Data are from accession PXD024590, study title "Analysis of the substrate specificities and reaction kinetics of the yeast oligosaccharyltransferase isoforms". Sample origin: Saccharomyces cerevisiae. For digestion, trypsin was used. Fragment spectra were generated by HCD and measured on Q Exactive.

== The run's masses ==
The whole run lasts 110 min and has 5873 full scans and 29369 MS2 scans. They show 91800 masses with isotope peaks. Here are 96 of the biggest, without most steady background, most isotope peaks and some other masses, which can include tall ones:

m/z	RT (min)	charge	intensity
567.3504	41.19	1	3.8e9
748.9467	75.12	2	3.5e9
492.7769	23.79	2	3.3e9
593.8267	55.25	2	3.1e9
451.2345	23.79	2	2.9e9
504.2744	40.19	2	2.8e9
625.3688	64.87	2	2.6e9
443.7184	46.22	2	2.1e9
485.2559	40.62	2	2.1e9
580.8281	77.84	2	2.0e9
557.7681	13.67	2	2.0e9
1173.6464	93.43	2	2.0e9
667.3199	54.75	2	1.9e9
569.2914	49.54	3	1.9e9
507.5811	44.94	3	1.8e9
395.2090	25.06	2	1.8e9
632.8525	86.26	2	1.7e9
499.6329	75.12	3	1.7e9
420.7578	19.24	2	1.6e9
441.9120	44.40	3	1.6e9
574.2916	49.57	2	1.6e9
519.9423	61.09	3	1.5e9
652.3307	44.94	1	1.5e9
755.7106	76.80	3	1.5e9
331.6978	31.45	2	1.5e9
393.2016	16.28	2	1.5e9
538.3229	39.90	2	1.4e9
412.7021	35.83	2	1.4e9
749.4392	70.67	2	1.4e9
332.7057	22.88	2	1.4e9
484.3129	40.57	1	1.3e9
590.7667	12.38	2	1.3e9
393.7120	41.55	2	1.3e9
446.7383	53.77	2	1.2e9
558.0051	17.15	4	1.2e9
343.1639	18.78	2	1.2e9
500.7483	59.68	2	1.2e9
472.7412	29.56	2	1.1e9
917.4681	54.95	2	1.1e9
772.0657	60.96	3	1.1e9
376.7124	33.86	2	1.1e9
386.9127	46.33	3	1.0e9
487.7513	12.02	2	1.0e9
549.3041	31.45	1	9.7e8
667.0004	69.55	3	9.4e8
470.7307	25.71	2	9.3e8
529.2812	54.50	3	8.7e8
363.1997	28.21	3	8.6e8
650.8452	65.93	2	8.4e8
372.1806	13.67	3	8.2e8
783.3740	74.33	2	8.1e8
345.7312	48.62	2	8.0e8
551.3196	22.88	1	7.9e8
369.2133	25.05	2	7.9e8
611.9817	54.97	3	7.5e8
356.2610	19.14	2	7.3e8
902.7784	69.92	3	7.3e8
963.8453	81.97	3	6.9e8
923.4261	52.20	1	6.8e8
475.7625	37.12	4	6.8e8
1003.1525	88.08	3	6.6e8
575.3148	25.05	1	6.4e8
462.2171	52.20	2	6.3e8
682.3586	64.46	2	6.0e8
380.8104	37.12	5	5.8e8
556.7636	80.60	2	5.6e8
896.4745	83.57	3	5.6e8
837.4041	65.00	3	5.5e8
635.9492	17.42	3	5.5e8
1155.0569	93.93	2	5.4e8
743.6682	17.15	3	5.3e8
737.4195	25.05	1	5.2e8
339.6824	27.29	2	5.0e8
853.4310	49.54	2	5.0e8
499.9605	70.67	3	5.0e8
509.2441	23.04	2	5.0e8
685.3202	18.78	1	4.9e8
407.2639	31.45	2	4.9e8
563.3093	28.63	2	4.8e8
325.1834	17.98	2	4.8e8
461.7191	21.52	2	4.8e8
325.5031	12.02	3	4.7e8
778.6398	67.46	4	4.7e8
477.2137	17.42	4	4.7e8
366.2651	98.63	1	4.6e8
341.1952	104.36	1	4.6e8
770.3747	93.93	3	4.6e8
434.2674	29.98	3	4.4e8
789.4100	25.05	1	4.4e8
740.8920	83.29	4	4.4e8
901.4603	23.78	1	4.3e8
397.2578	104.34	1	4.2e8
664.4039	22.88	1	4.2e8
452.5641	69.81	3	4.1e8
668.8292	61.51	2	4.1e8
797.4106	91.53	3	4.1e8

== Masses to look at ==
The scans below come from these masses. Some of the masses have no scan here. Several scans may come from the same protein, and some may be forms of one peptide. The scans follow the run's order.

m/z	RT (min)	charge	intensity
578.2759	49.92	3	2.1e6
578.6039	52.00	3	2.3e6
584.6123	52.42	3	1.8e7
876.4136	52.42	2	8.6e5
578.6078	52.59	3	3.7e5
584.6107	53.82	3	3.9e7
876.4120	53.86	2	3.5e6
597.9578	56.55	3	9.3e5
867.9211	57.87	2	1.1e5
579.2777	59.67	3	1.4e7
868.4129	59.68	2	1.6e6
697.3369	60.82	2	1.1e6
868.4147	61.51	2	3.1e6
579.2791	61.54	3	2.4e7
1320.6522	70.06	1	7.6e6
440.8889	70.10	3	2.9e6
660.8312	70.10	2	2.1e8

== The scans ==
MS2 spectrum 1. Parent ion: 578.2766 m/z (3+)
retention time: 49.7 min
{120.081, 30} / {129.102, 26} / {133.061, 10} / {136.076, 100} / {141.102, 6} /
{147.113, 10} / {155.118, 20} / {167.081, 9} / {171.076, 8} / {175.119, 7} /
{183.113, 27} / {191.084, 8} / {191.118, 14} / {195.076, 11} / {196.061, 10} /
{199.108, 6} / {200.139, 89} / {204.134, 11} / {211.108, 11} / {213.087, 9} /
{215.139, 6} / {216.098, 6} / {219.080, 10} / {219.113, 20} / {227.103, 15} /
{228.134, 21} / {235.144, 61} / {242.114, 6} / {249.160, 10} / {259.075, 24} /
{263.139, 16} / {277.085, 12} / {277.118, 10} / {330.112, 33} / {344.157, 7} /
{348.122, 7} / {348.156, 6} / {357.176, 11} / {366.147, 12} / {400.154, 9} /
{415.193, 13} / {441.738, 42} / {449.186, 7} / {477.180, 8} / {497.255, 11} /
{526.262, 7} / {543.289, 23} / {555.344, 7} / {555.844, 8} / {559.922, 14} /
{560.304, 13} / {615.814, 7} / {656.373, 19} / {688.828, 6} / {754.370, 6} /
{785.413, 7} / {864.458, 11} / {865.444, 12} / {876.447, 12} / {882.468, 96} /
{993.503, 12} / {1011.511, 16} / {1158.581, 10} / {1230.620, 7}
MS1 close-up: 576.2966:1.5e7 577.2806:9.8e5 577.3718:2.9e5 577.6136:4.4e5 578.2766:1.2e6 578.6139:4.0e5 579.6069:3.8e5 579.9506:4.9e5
Candidate peptides: {"NLEM(ox)AFEPEIKD(-h2o)NGK": 0.90}
Interpreted peaks: 120.08 = imm(F), 129.10 = y1-H2O, 147.11 = y1, 191.08 = M(ox)A-CO internal, 191.12 = AF-CO internal, 199.11 = EP-CO internal, 200.14 = a2, 204.13 = y2, 211.11 = b2-NH3, 219.08 = M(ox)A internal, 219.11 = AF internal, 227.10 = EP internal, 228.13 = b2, 259.08 = EM(ox)-H2O internal, 277.09 = EM(ox) internal, 277.12 = FE internal, 330.11 = EM(ox)A-H2O internal, 348.12 = EM(ox)A internal, 348.16 = AFE internal, 357.18 = b3, 366.15 = M(ox)AF internal, 415.19 = y4, 441.74 = y8(2+), 497.26 = y9-H2O(2+), 526.26 = y5-NH3, 543.29 = y5, 656.37 = y6, 688.83 = y12(2+), 785.41 = y7, 864.46 = y8-H2O, 865.44 = y8-NH3, 882.47 = y8, 993.50 = y9-H2O, 1011.51 = y9, 1158.58 = y10

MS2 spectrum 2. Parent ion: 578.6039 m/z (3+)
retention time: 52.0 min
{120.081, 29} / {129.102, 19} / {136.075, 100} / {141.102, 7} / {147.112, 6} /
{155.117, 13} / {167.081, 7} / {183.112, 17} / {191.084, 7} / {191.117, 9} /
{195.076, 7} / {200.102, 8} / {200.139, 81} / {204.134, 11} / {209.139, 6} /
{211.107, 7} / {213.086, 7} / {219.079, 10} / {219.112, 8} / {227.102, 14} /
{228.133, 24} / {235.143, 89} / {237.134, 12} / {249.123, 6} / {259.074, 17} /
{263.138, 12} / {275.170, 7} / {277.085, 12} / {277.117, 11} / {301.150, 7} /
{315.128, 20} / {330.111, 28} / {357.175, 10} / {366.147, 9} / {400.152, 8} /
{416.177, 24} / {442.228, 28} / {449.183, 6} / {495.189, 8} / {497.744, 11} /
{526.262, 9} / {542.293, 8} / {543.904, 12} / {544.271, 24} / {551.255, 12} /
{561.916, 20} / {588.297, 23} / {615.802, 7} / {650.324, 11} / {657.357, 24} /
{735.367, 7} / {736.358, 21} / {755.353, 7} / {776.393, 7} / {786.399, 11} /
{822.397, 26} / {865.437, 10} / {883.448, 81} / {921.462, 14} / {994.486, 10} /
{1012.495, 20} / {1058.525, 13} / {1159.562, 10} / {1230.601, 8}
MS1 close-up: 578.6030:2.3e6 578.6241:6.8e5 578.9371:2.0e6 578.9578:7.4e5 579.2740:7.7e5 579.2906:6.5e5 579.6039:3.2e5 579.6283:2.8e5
Candidate peptides: {"NLEM(ox)AFEPEIKDN(-nh3)GK": 0.40}
Interpreted peaks: 120.08 = imm(F), 129.10 = y1-H2O, 147.11 = y1, 191.08 = M(ox)A-CO internal, 191.12 = AF-CO internal, 200.14 = a2, 204.13 = y2, 211.11 = b2-NH3, 219.08 = M(ox)A internal, 219.11 = AF internal, 227.10 = EP internal, 228.13 = b2, 249.12 = FE-CO internal, 259.07 = EM(ox)-H2O internal, 277.09 = EM(ox) internal, 277.12 = FE internal, 301.15 = y3, 357.18 = b3, 366.15 = M(ox)AF internal, 416.18 = y4, 442.23 = y8(2+), 495.19 = EM(ox)AF internal, 497.74 = y9-H2O(2+), 526.26 = y5-H2O, 544.27 = y5, 615.80 = y11(2+), 657.36 = y6, 786.40 = y7, 865.44 = y8-H2O, 883.45 = y8, 994.49 = y9-H2O, 1012.50 = y9, 1159.56 = y10, 1230.60 = y11

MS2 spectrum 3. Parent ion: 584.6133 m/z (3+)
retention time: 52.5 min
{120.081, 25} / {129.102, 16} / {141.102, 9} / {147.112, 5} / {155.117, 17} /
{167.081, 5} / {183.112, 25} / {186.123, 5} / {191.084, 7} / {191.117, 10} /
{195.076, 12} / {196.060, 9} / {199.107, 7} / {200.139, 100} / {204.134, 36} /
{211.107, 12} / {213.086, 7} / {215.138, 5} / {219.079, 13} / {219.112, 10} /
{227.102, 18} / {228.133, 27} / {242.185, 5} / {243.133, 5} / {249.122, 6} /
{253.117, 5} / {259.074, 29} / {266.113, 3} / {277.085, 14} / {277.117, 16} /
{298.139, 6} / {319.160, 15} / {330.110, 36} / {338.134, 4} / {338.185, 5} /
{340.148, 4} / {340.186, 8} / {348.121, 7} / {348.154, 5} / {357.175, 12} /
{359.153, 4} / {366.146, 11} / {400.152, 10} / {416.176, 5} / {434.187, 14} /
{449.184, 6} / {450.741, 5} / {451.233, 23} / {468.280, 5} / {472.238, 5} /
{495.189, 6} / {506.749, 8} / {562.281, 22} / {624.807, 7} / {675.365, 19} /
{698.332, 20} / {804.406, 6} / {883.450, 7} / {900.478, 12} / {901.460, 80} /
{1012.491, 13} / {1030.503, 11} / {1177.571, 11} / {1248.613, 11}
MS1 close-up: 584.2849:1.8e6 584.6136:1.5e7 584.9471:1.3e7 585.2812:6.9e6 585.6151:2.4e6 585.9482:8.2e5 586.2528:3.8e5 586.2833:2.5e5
Compared with scan 1, this peptide measures about 19.01 Da heavier. Recurring here: that scan's b2, b3, y1 and y2. Moved by the same mass, divided by the ion's charge: scan 1's y7 to 804.41, y8 to 901.46, y8(2+) to 451.23, y9 to 1030.50, y10 to 1177.57.
Candidate peptides: {"NLEM(ox)AFEPEIKDN(deam)GK": 0.99}
Interpreted peaks: 120.08 = imm(F), 129.10 = y1-H2O, 147.11 = y1, 186.12 = y2-H2O, 191.08 = M(ox)A-CO internal, 191.12 = AF-CO internal, 199.11 = EP-CO internal, 200.14 = a2, 204.13 = y2, 211.11 = b2-NH3, 215.14 = LE-CO internal, 219.08 = M(ox)A internal, 219.11 = AF internal, 227.10 = EP internal, 228.13 = b2, 242.19 = IK internal, 243.13 = LE internal, 249.12 = FE-CO internal, 259.07 = EM(ox)-H2O internal, 277.09 = EM(ox) internal, 277.12 = FE internal, 319.16 = y3, 330.11 = EM(ox)A-H2O internal, 338.19 = y6(2+), 340.15 = b3-NH3, 340.19 = PEI internal, 348.12 = EM(ox)A internal, 348.15 = AFE internal, 357.18 = b3, 359.15 = KDN(deam) internal, 366.15 = M(ox)AF internal, 416.18 = y4-H2O, 434.19 = y4, 451.23 = y8(2+), 468.28 = PEIK internal, 472.24 = IKDN(deam) internal, 495.19 = EM(ox)AF internal, 506.75 = y9-H2O(2+), 562.28 = y5, 624.81 = y11(2+), 675.37 = y6, 698.33 = PEIKDN(deam) internal, 804.41 = y7, 883.45 = y8-H2O, 901.46 = y8, 1012.49 = y9-H2O, 1030.50 = y9, 1177.57 = y10, 1248.61 = y11

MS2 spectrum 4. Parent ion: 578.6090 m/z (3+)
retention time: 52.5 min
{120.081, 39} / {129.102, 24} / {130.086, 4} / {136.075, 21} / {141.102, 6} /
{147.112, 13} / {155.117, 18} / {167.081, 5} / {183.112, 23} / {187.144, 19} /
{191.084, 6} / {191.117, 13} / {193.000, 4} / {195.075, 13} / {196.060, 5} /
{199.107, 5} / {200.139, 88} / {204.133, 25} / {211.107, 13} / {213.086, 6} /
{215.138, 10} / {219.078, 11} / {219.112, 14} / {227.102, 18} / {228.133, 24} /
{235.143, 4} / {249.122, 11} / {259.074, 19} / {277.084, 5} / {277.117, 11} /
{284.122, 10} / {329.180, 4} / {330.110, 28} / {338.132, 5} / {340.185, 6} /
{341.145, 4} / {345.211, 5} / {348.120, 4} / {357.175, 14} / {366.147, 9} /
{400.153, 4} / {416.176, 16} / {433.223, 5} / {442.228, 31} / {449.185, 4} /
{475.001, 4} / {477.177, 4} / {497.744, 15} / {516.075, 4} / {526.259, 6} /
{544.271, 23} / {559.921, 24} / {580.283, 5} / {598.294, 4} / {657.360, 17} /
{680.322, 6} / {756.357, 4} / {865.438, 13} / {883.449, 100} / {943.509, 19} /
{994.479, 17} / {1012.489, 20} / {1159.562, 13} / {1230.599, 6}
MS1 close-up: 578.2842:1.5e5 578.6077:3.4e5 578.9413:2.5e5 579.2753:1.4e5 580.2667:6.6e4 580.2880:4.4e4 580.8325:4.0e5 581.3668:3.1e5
Relative to scan 1, this peptide measures about 1.00 Da heavier. Recurring here: scan 1's b2, b3, y1 and y2. Moved by the same mass, divided by the ion's charge: scan 1's y6 to 657.36, y8 to 883.45, y8(2+) to 442.23, y9 to 1012.49, y10 to 1159.56.
Candidate peptides: {"NLEM(ox)AFEPEIKDN(-nh3)GK": 0.75}
Interpreted peaks: 120.08 = imm(F), 129.10 = y1-H2O, 130.09 = y1-NH3, 147.11 = y1, 191.08 = M(ox)A-CO internal, 191.12 = AF-CO internal, 199.11 = EP-CO internal, 200.14 = a2, 204.13 = y2, 211.11 = b2-NH3, 219.08 = M(ox)A internal, 219.11 = AF internal, 227.10 = EP internal, 228.13 = b2, 249.12 = FE-CO internal, 259.07 = EM(ox)-H2O internal, 277.08 = EM(ox) internal, 277.12 = FE internal, 284.12 = y3-NH3, 329.18 = y6(2+), 330.11 = EM(ox)A-H2O internal, 340.19 = PEI internal, 341.15 = KDN(-nh3) internal, 348.12 = EM(ox)A internal, 357.18 = b3, 366.15 = M(ox)AF internal, 416.18 = y4, 433.22 = y8-H2O(2+), 442.23 = y8(2+), 497.74 = y9-H2O(2+), 526.26 = y5-H2O, 544.27 = y5, 580.28 = y10(2+), 657.36 = y6, 680.32 = PEIKDN(-nh3) internal, 865.44 = y8-H2O, 883.45 = y8, 994.48 = y9-H2O, 1012.49 = y9, 1159.56 = y10, 1230.60 = y11

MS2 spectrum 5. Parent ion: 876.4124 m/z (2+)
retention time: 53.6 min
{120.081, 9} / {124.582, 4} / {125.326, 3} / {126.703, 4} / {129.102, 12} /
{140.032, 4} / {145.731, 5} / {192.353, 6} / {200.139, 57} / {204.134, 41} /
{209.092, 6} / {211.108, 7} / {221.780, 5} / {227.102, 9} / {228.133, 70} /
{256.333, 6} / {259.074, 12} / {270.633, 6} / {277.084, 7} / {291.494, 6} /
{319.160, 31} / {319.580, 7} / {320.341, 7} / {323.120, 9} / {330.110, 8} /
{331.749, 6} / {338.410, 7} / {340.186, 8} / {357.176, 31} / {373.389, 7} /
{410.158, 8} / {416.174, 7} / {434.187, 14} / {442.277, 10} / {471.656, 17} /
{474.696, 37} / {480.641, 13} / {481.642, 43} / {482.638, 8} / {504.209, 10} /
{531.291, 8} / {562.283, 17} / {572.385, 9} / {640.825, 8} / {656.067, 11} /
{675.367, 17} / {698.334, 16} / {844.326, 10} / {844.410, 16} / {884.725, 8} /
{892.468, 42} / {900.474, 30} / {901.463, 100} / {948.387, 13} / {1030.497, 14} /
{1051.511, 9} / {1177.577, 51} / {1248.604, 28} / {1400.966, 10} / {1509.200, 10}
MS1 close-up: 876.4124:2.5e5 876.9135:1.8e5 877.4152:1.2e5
Same neutral mass as scan 3, at another charge. Recurring here: scan 3's y3, y4, y5, y6, y8, y9, y10 and y11.
Candidate peptides: {"NLEM(ox)AFEPEIKDN(deam)GK": 0.99}
Interpreted peaks: 120.08 = imm(F), 129.10 = y1-H2O, 200.14 = a2, 204.13 = y2, 209.09 = EP-H2O internal, 211.11 = b2-NH3, 227.10 = EP internal, 228.13 = b2, 259.07 = EM(ox)-H2O internal, 277.08 = EM(ox) internal, 319.16 = y3, 340.19 = PEI internal, 357.18 = b3, 416.17 = y4-H2O, 434.19 = y4, 504.21 = b4, 562.28 = y5, 675.37 = y6, 698.33 = y12(2+), 844.41 = precursor-CH4SO(2+), 901.46 = y8, 1030.50 = y9, 1177.58 = y10, 1248.60 = y11

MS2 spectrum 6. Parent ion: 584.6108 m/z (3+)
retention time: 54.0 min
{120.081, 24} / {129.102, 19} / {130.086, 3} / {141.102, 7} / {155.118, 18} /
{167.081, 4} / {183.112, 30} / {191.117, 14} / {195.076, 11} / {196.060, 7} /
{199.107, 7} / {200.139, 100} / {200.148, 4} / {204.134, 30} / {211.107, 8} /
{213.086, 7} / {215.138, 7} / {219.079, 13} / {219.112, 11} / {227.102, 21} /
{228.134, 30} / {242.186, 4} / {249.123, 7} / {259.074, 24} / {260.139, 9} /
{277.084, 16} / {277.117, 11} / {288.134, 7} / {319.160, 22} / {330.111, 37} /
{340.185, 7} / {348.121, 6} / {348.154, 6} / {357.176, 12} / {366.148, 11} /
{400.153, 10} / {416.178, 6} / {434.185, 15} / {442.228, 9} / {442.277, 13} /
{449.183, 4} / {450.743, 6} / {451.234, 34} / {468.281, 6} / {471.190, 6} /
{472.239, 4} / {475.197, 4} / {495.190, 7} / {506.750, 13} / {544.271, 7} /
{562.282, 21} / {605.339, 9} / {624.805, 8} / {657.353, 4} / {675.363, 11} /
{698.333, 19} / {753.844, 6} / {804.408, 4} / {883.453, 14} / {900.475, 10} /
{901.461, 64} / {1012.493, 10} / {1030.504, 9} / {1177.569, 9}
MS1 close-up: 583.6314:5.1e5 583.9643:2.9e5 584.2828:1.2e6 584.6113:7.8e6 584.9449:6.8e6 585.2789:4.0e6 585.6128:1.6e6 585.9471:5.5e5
Same neutral mass as scan 5, in a different charge state and at about the same time. Shared peaks include scan 5's y2, y3, y4, y5, y6, y8, y9 and y10.
Candidate peptides: {"NLEM(ox)AFEPEIKDN(deam)GK": 0.99}
Interpreted peaks: 120.08 = imm(F), 129.10 = y1-H2O, 130.09 = y1-NH3, 191.12 = AF-CO internal, 199.11 = EP-CO internal, 200.14 = a2, 204.13 = y2, 211.11 = b2-NH3, 219.08 = M(ox)A internal, 219.11 = AF internal, 227.10 = EP internal, 228.13 = b2, 242.19 = IK internal, 249.12 = FE-CO internal, 259.07 = EM(ox)-H2O internal, 277.08 = EM(ox) internal, 277.12 = FE internal, 319.16 = y3, 330.11 = EM(ox)A-H2O internal, 340.19 = PEI internal, 348.12 = EM(ox)A internal, 348.15 = AFE internal, 357.18 = b3, 366.15 = M(ox)AF internal, 416.18 = y4-H2O, 434.19 = y4, 442.23 = y8-H2O(2+), 451.23 = y8(2+), 468.28 = PEIK internal, 472.24 = IKDN(deam) internal, 495.19 = EM(ox)AF internal, 506.75 = y9-H2O(2+), 544.27 = y5-H2O, 562.28 = y5, 624.81 = y11(2+), 657.35 = y6-H2O, 675.36 = y6, 698.33 = PEIKDN(deam) internal, 753.84 = y13-H2O(2+), 804.41 = y7, 883.45 = y8-H2O, 901.46 = y8, 1012.49 = y9-H2O, 1030.50 = y9, 1177.57 = y10

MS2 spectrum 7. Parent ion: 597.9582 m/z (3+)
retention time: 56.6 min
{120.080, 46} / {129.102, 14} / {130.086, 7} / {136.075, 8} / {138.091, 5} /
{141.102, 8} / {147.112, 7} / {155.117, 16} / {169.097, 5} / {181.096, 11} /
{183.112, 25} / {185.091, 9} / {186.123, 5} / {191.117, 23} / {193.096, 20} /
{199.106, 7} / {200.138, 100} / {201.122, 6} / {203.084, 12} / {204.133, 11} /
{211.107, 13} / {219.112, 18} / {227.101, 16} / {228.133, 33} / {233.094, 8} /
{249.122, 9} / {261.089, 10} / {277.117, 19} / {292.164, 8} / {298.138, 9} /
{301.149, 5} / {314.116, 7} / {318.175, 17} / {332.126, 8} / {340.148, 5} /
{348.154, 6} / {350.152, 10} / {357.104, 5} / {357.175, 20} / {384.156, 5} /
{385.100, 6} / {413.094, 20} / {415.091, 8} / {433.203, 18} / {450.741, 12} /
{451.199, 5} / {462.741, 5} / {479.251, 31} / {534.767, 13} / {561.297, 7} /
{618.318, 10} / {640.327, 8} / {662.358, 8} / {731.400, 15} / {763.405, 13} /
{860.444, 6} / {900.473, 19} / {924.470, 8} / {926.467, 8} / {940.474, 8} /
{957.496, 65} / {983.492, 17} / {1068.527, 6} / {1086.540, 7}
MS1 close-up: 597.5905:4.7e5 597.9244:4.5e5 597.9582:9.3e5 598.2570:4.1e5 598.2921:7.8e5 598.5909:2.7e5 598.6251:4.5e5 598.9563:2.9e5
Compared with scan 3, this peptide measures about 40.03 Da heavier. Recurring here: that scan's b2, b3, y1 and y2.
Candidate peptides: {"NLEMAFEPEIK(cam)DNGK": 0.75}
Interpreted peaks: 120.08 = imm(F), 129.10 = y1-H2O, 130.09 = y1-NH3, 147.11 = y1, 186.12 = y2-H2O, 191.12 = AF-CO internal, 199.11 = EP-CO internal, 200.14 = a2, 203.08 = MA internal, 204.13 = y2, 211.11 = b2-NH3, 219.11 = AF internal, 227.10 = EP internal, 228.13 = b2, 233.09 = EM-CO internal, 249.12 = FE-CO internal, 261.09 = EM internal, 277.12 = FE internal, 301.15 = y3-NH3, 314.12 = EMA-H2O internal, 318.18 = y3, 332.13 = EMA internal, 340.15 = b3-NH3, 348.15 = AFE internal, 350.15 = MAF internal, 357.18 = b3, 433.20 = y4, 479.25 = y8(2+), 534.77 = y9-H2O(2+), 618.32 = y5, 640.33 = PEIK(cam)D internal, 731.40 = y6, 860.44 = y7, 940.47 = y8-NH3, 957.50 = y8, 1068.53 = y9-H2O, 1086.54 = y9

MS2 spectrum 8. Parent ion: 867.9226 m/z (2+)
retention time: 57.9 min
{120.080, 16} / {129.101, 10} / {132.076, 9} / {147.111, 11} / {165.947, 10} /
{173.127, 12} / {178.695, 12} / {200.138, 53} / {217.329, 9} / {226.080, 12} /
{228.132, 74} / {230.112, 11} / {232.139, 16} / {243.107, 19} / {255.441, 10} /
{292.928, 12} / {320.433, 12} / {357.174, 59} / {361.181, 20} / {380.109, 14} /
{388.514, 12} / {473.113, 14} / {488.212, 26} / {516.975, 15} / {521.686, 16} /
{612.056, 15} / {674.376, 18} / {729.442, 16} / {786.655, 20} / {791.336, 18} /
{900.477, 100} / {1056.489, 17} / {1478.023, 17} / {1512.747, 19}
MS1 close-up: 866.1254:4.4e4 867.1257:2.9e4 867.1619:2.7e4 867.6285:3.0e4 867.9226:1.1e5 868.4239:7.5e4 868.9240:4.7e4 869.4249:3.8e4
Against scan 1, the neutral mass is about 2.02 Da heavier. Recurring here: that scan's b2, b3 and y1.
Candidate peptides: {"NLEMAFEPEIKDNGK": 0.90}
Interpreted peaks: 120.08 = imm(F), 129.10 = y1-H2O, 147.11 = y1, 200.14 = a2, 228.13 = b2, 357.17 = b3, 488.21 = b4, 674.38 = y6, 900.48 = y8

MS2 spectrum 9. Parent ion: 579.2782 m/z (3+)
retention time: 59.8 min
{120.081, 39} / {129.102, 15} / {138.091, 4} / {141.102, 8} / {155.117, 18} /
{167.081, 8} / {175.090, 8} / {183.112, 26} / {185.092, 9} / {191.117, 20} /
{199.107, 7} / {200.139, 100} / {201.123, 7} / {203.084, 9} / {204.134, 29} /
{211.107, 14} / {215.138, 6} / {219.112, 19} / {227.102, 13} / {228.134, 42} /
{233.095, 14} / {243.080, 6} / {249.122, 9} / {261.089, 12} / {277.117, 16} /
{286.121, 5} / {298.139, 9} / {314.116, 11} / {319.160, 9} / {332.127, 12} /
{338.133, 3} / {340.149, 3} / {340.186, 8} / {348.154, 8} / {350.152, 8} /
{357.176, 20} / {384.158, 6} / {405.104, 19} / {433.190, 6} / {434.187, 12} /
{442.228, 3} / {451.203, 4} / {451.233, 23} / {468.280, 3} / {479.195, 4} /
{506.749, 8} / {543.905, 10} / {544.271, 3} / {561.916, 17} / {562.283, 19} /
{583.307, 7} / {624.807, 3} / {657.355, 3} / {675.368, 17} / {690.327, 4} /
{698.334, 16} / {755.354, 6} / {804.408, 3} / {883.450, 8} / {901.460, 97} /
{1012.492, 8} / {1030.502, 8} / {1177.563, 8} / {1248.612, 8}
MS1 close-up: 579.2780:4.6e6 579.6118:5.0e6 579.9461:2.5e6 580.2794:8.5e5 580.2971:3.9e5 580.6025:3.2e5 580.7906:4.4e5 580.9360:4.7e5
Compared with scan 8, this peptide measures about 0.98 Da heavier. Recurring here: scan 8's b2 and b3. Moved by the same mass: scan 8's y6 to 675.37, y8 to 901.46.
Candidate peptides: {"NLEMAFEPEIKDN(deam)GK": 0.99}
Interpreted peaks: 120.08 = imm(F), 129.10 = y1-H2O, 175.09 = MA-CO internal, 191.12 = AF-CO internal, 199.11 = EP-CO internal, 200.14 = a2, 203.08 = MA internal, 204.13 = y2, 211.11 = b2-NH3, 219.11 = AF internal, 227.10 = EP internal, 228.13 = b2, 233.10 = EM-CO internal, 243.08 = EM-H2O internal, 249.12 = FE-CO internal, 261.09 = EM internal, 277.12 = FE internal, 314.12 = EMA-H2O internal, 319.16 = y3, 332.13 = EMA internal, 340.15 = b3-NH3, 340.19 = PEI internal, 348.15 = AFE internal, 350.15 = MAF internal, 357.18 = b3, 434.19 = y4, 442.23 = y8-H2O(2+), 451.23 = y8(2+), 468.28 = PEIK internal, 479.20 = EMAF internal, 506.75 = y9-H2O(2+), 544.27 = y5-H2O, 562.28 = y5, 583.31 = PEIKD internal, 624.81 = y11(2+), 657.36 = y6-H2O, 675.37 = y6, 690.33 = y12(2+), 698.33 = PEIKDN(deam) internal, 804.41 = y7, 883.45 = y8-H2O, 901.46 = y8, 1012.49 = y9-H2O, 1030.50 = y9, 1177.56 = y10, 1248.61 = y11

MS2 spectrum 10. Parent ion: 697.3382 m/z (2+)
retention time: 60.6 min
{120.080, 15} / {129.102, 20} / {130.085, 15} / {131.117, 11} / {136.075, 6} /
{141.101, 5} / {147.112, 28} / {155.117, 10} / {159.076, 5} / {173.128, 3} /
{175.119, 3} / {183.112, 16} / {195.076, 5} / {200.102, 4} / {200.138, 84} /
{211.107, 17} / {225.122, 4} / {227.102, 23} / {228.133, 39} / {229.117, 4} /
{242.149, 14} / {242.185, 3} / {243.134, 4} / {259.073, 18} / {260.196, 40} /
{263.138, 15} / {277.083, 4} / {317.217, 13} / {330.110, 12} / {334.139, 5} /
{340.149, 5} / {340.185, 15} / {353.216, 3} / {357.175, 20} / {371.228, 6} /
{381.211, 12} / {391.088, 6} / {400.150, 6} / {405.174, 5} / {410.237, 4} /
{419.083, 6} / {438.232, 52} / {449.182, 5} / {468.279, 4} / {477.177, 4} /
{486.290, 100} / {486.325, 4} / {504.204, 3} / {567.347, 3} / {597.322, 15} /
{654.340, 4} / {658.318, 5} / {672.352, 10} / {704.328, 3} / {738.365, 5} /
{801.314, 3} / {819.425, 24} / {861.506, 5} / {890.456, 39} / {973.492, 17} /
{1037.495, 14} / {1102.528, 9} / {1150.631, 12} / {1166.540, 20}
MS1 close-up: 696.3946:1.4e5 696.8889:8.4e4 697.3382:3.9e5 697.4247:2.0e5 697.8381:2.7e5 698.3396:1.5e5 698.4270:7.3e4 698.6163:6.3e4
Relative to scan 1, the neutral mass is about 339.15 Da lighter. Recurring here: that scan's b2, b3 and y1. Shifted by that mass: that scan's y9 to 672.35 (y5 here), y10 to 819.43 (y6 here).
Candidate peptides: {"NLEM(ox)AFE(cam)PEIK": 0.90}
Interpreted peaks: 120.08 = imm(F), 129.10 = y1-H2O, 130.09 = y1-NH3, 147.11 = y1, 200.14 = a2, 211.11 = b2-NH3, 225.12 = LE-H2O internal, 227.10 = PE internal, 228.13 = b2, 242.19 = y2-H2O, 243.13 = LE internal, 259.07 = EM(ox)-H2O internal, 260.20 = y2, 277.08 = EM(ox) internal, 334.14 = FE(cam) internal, 340.15 = b3-NH3, 340.19 = PEI internal, 357.18 = b3, 371.23 = y3-H2O, 405.17 = AFE(cam) internal, 468.28 = y4-H2O, 486.29 = y4, 504.20 = b4, 654.34 = y5-H2O, 658.32 = b6-CH4SO, 672.35 = y5, 819.43 = y6, 890.46 = y7, 973.49 = y8-CH4SO, 1037.50 = y8, 1166.54 = y9

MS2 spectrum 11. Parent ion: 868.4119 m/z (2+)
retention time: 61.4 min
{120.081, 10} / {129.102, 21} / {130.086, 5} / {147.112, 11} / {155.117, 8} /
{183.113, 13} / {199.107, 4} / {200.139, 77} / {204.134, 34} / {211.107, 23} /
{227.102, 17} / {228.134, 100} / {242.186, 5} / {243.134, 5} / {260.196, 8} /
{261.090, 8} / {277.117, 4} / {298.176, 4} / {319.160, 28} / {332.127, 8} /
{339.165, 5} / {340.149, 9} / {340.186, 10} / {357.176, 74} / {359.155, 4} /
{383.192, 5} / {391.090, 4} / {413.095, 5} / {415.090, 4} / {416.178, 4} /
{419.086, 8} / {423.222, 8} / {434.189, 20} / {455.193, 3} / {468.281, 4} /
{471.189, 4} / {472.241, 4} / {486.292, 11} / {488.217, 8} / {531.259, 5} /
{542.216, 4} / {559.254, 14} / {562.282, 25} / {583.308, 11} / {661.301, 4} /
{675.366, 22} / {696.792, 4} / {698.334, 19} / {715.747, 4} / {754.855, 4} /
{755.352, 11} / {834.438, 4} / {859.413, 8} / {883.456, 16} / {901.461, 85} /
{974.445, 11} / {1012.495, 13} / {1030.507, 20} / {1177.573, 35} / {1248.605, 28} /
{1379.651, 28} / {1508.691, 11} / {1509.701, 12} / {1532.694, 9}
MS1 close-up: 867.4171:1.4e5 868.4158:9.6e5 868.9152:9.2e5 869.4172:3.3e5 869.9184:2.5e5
Same neutral mass as scan 9, at another charge, but 2 min later. Recurring here: that scan's y3, y4, y5, y6, y8, y9, y10 and y11.
Candidate peptides: {"NLEMAFEPEIKDN(deam)GK": 0.99}
Interpreted peaks: 120.08 = imm(F), 129.10 = y1-H2O, 130.09 = y1-NH3, 147.11 = y1, 199.11 = EP-CO internal, 200.14 = a2, 204.13 = y2, 211.11 = b2-NH3, 227.10 = EP internal, 228.13 = b2, 242.19 = IK internal, 243.13 = LE internal, 261.09 = EM internal, 277.12 = FE internal, 319.16 = y3, 332.13 = EMA internal, 339.17 = b3-H2O, 340.15 = b3-NH3, 340.19 = PEI internal, 357.18 = b3, 359.16 = KDN(deam) internal, 416.18 = y4-H2O, 434.19 = y4, 468.28 = PEIK internal, 471.19 = b4-NH3, 472.24 = IKDN(deam) internal, 488.22 = b4, 531.26 = a5, 559.25 = b5, 562.28 = y5, 583.31 = PEIKD internal, 675.37 = y6, 698.33 = PEIKDN(deam) internal, 754.86 = y13(2+), 859.41 = precursor-H2O(2+), 883.46 = y8-H2O, 901.46 = y8, 1012.50 = y9-H2O, 1030.51 = y9, 1177.57 = y10, 1248.61 = y11, 1379.65 = y12, 1508.69 = y13, 1509.70 = y13+i, 1532.69 = b13

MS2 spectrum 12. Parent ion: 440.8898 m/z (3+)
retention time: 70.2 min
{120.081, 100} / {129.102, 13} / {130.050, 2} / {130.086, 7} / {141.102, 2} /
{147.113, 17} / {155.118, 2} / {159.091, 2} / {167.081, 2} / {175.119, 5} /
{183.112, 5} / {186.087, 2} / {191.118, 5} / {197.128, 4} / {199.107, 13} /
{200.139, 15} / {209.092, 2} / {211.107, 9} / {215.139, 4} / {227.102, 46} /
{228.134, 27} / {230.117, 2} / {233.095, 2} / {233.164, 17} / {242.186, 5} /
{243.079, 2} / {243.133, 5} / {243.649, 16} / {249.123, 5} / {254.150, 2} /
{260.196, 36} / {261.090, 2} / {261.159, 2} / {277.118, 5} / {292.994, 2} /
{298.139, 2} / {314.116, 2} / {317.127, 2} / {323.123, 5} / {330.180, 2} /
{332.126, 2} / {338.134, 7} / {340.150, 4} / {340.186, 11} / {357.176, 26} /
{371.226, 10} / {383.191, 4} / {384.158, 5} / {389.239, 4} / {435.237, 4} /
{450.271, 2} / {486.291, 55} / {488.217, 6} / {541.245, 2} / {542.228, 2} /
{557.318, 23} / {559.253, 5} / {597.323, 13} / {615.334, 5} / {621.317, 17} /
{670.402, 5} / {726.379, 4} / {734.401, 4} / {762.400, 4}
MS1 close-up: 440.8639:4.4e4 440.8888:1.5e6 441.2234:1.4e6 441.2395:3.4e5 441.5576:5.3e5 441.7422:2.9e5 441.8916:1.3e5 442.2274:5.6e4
Against scan 10, this peptide measures about 73.01 Da lighter. Recurring here: that scan's b2, b3, y1, y2 and y4.
Candidate peptides: {"NLEMAFEPEIK": 0.99}
Interpreted peaks: 120.08 = imm(F), 129.10 = y1-H2O, 130.09 = y1-NH3, 147.11 = y1, 199.11 = EP-CO internal, 200.14 = a2, 209.09 = EP-H2O internal, 211.11 = b2-NH3, 215.14 = LE-CO internal, 227.10 = EP internal, 228.13 = b2, 233.10 = EM-CO internal, 242.19 = y2-H2O, 243.08 = EM-H2O internal, 243.13 = LE internal, 243.65 = y4(2+), 249.12 = FE-CO internal, 260.20 = y2, 261.09 = EM internal, 277.12 = FE internal, 314.12 = EMA-H2O internal, 332.13 = EMA internal, 340.15 = b3-NH3, 340.19 = PEI internal, 357.18 = b3, 371.23 = y3-H2O, 389.24 = y3, 486.29 = y4, 488.22 = b4, 541.25 = b5-H2O, 542.23 = b5-NH3, 559.25 = b5, 597.32 = y5-H2O, 615.33 = y5, 762.40 = y6

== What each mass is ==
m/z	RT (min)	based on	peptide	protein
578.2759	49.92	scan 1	NLEM(ox)AFEPEIKD(-h2o)NGK	SWP1
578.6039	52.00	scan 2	NLEM(ox)AFEPEIKDN(-nh3)GK (only a guess)	SWP1, if the peptide is right
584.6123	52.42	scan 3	NLEM(ox)AFEPEIKDN(deam)GK	SWP1
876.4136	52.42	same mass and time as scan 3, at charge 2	NLEM(ox)AFEPEIKDN(deam)GK	SWP1
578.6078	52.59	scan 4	NLEM(ox)AFEPEIKDN(-nh3)GK (uncertain)	SWP1, if the peptide is right
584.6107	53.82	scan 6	NLEM(ox)AFEPEIKDN(deam)GK	SWP1
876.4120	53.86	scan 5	NLEM(ox)AFEPEIKDN(deam)GK	SWP1
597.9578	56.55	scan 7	NLEMAFEPEIK(cam)DNGK (uncertain)	SWP1, if the peptide is right
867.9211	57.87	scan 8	NLEMAFEPEIKDNGK	SWP1
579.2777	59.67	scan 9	NLEMAFEPEIKDN(deam)GK	SWP1
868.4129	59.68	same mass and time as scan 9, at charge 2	NLEMAFEPEIKDN(deam)GK	SWP1
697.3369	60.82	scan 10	NLEM(ox)AFE(cam)PEIK	SWP1
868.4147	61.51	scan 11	NLEMAFEPEIKDN(deam)GK	SWP1
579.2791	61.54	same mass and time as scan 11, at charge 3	NLEMAFEPEIKDN(deam)GK	SWP1
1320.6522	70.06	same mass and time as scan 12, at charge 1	NLEMAFEPEIK	SWP1
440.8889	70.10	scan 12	NLEMAFEPEIK	SWP1
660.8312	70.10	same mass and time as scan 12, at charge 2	NLEMAFEPEIK	SWP1

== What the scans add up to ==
- Scans 1, 3, 5, 6, 8, 9, 10, 11 and 12: 2 peptides of Dolichyl-diphosphooligosaccharide--protein glycosyltransferase subunit SWP1 (SWP1, Q02795). These scans cover residues 91-105 of its 286 residues. Scans 2, 4 and 7 may belong here too.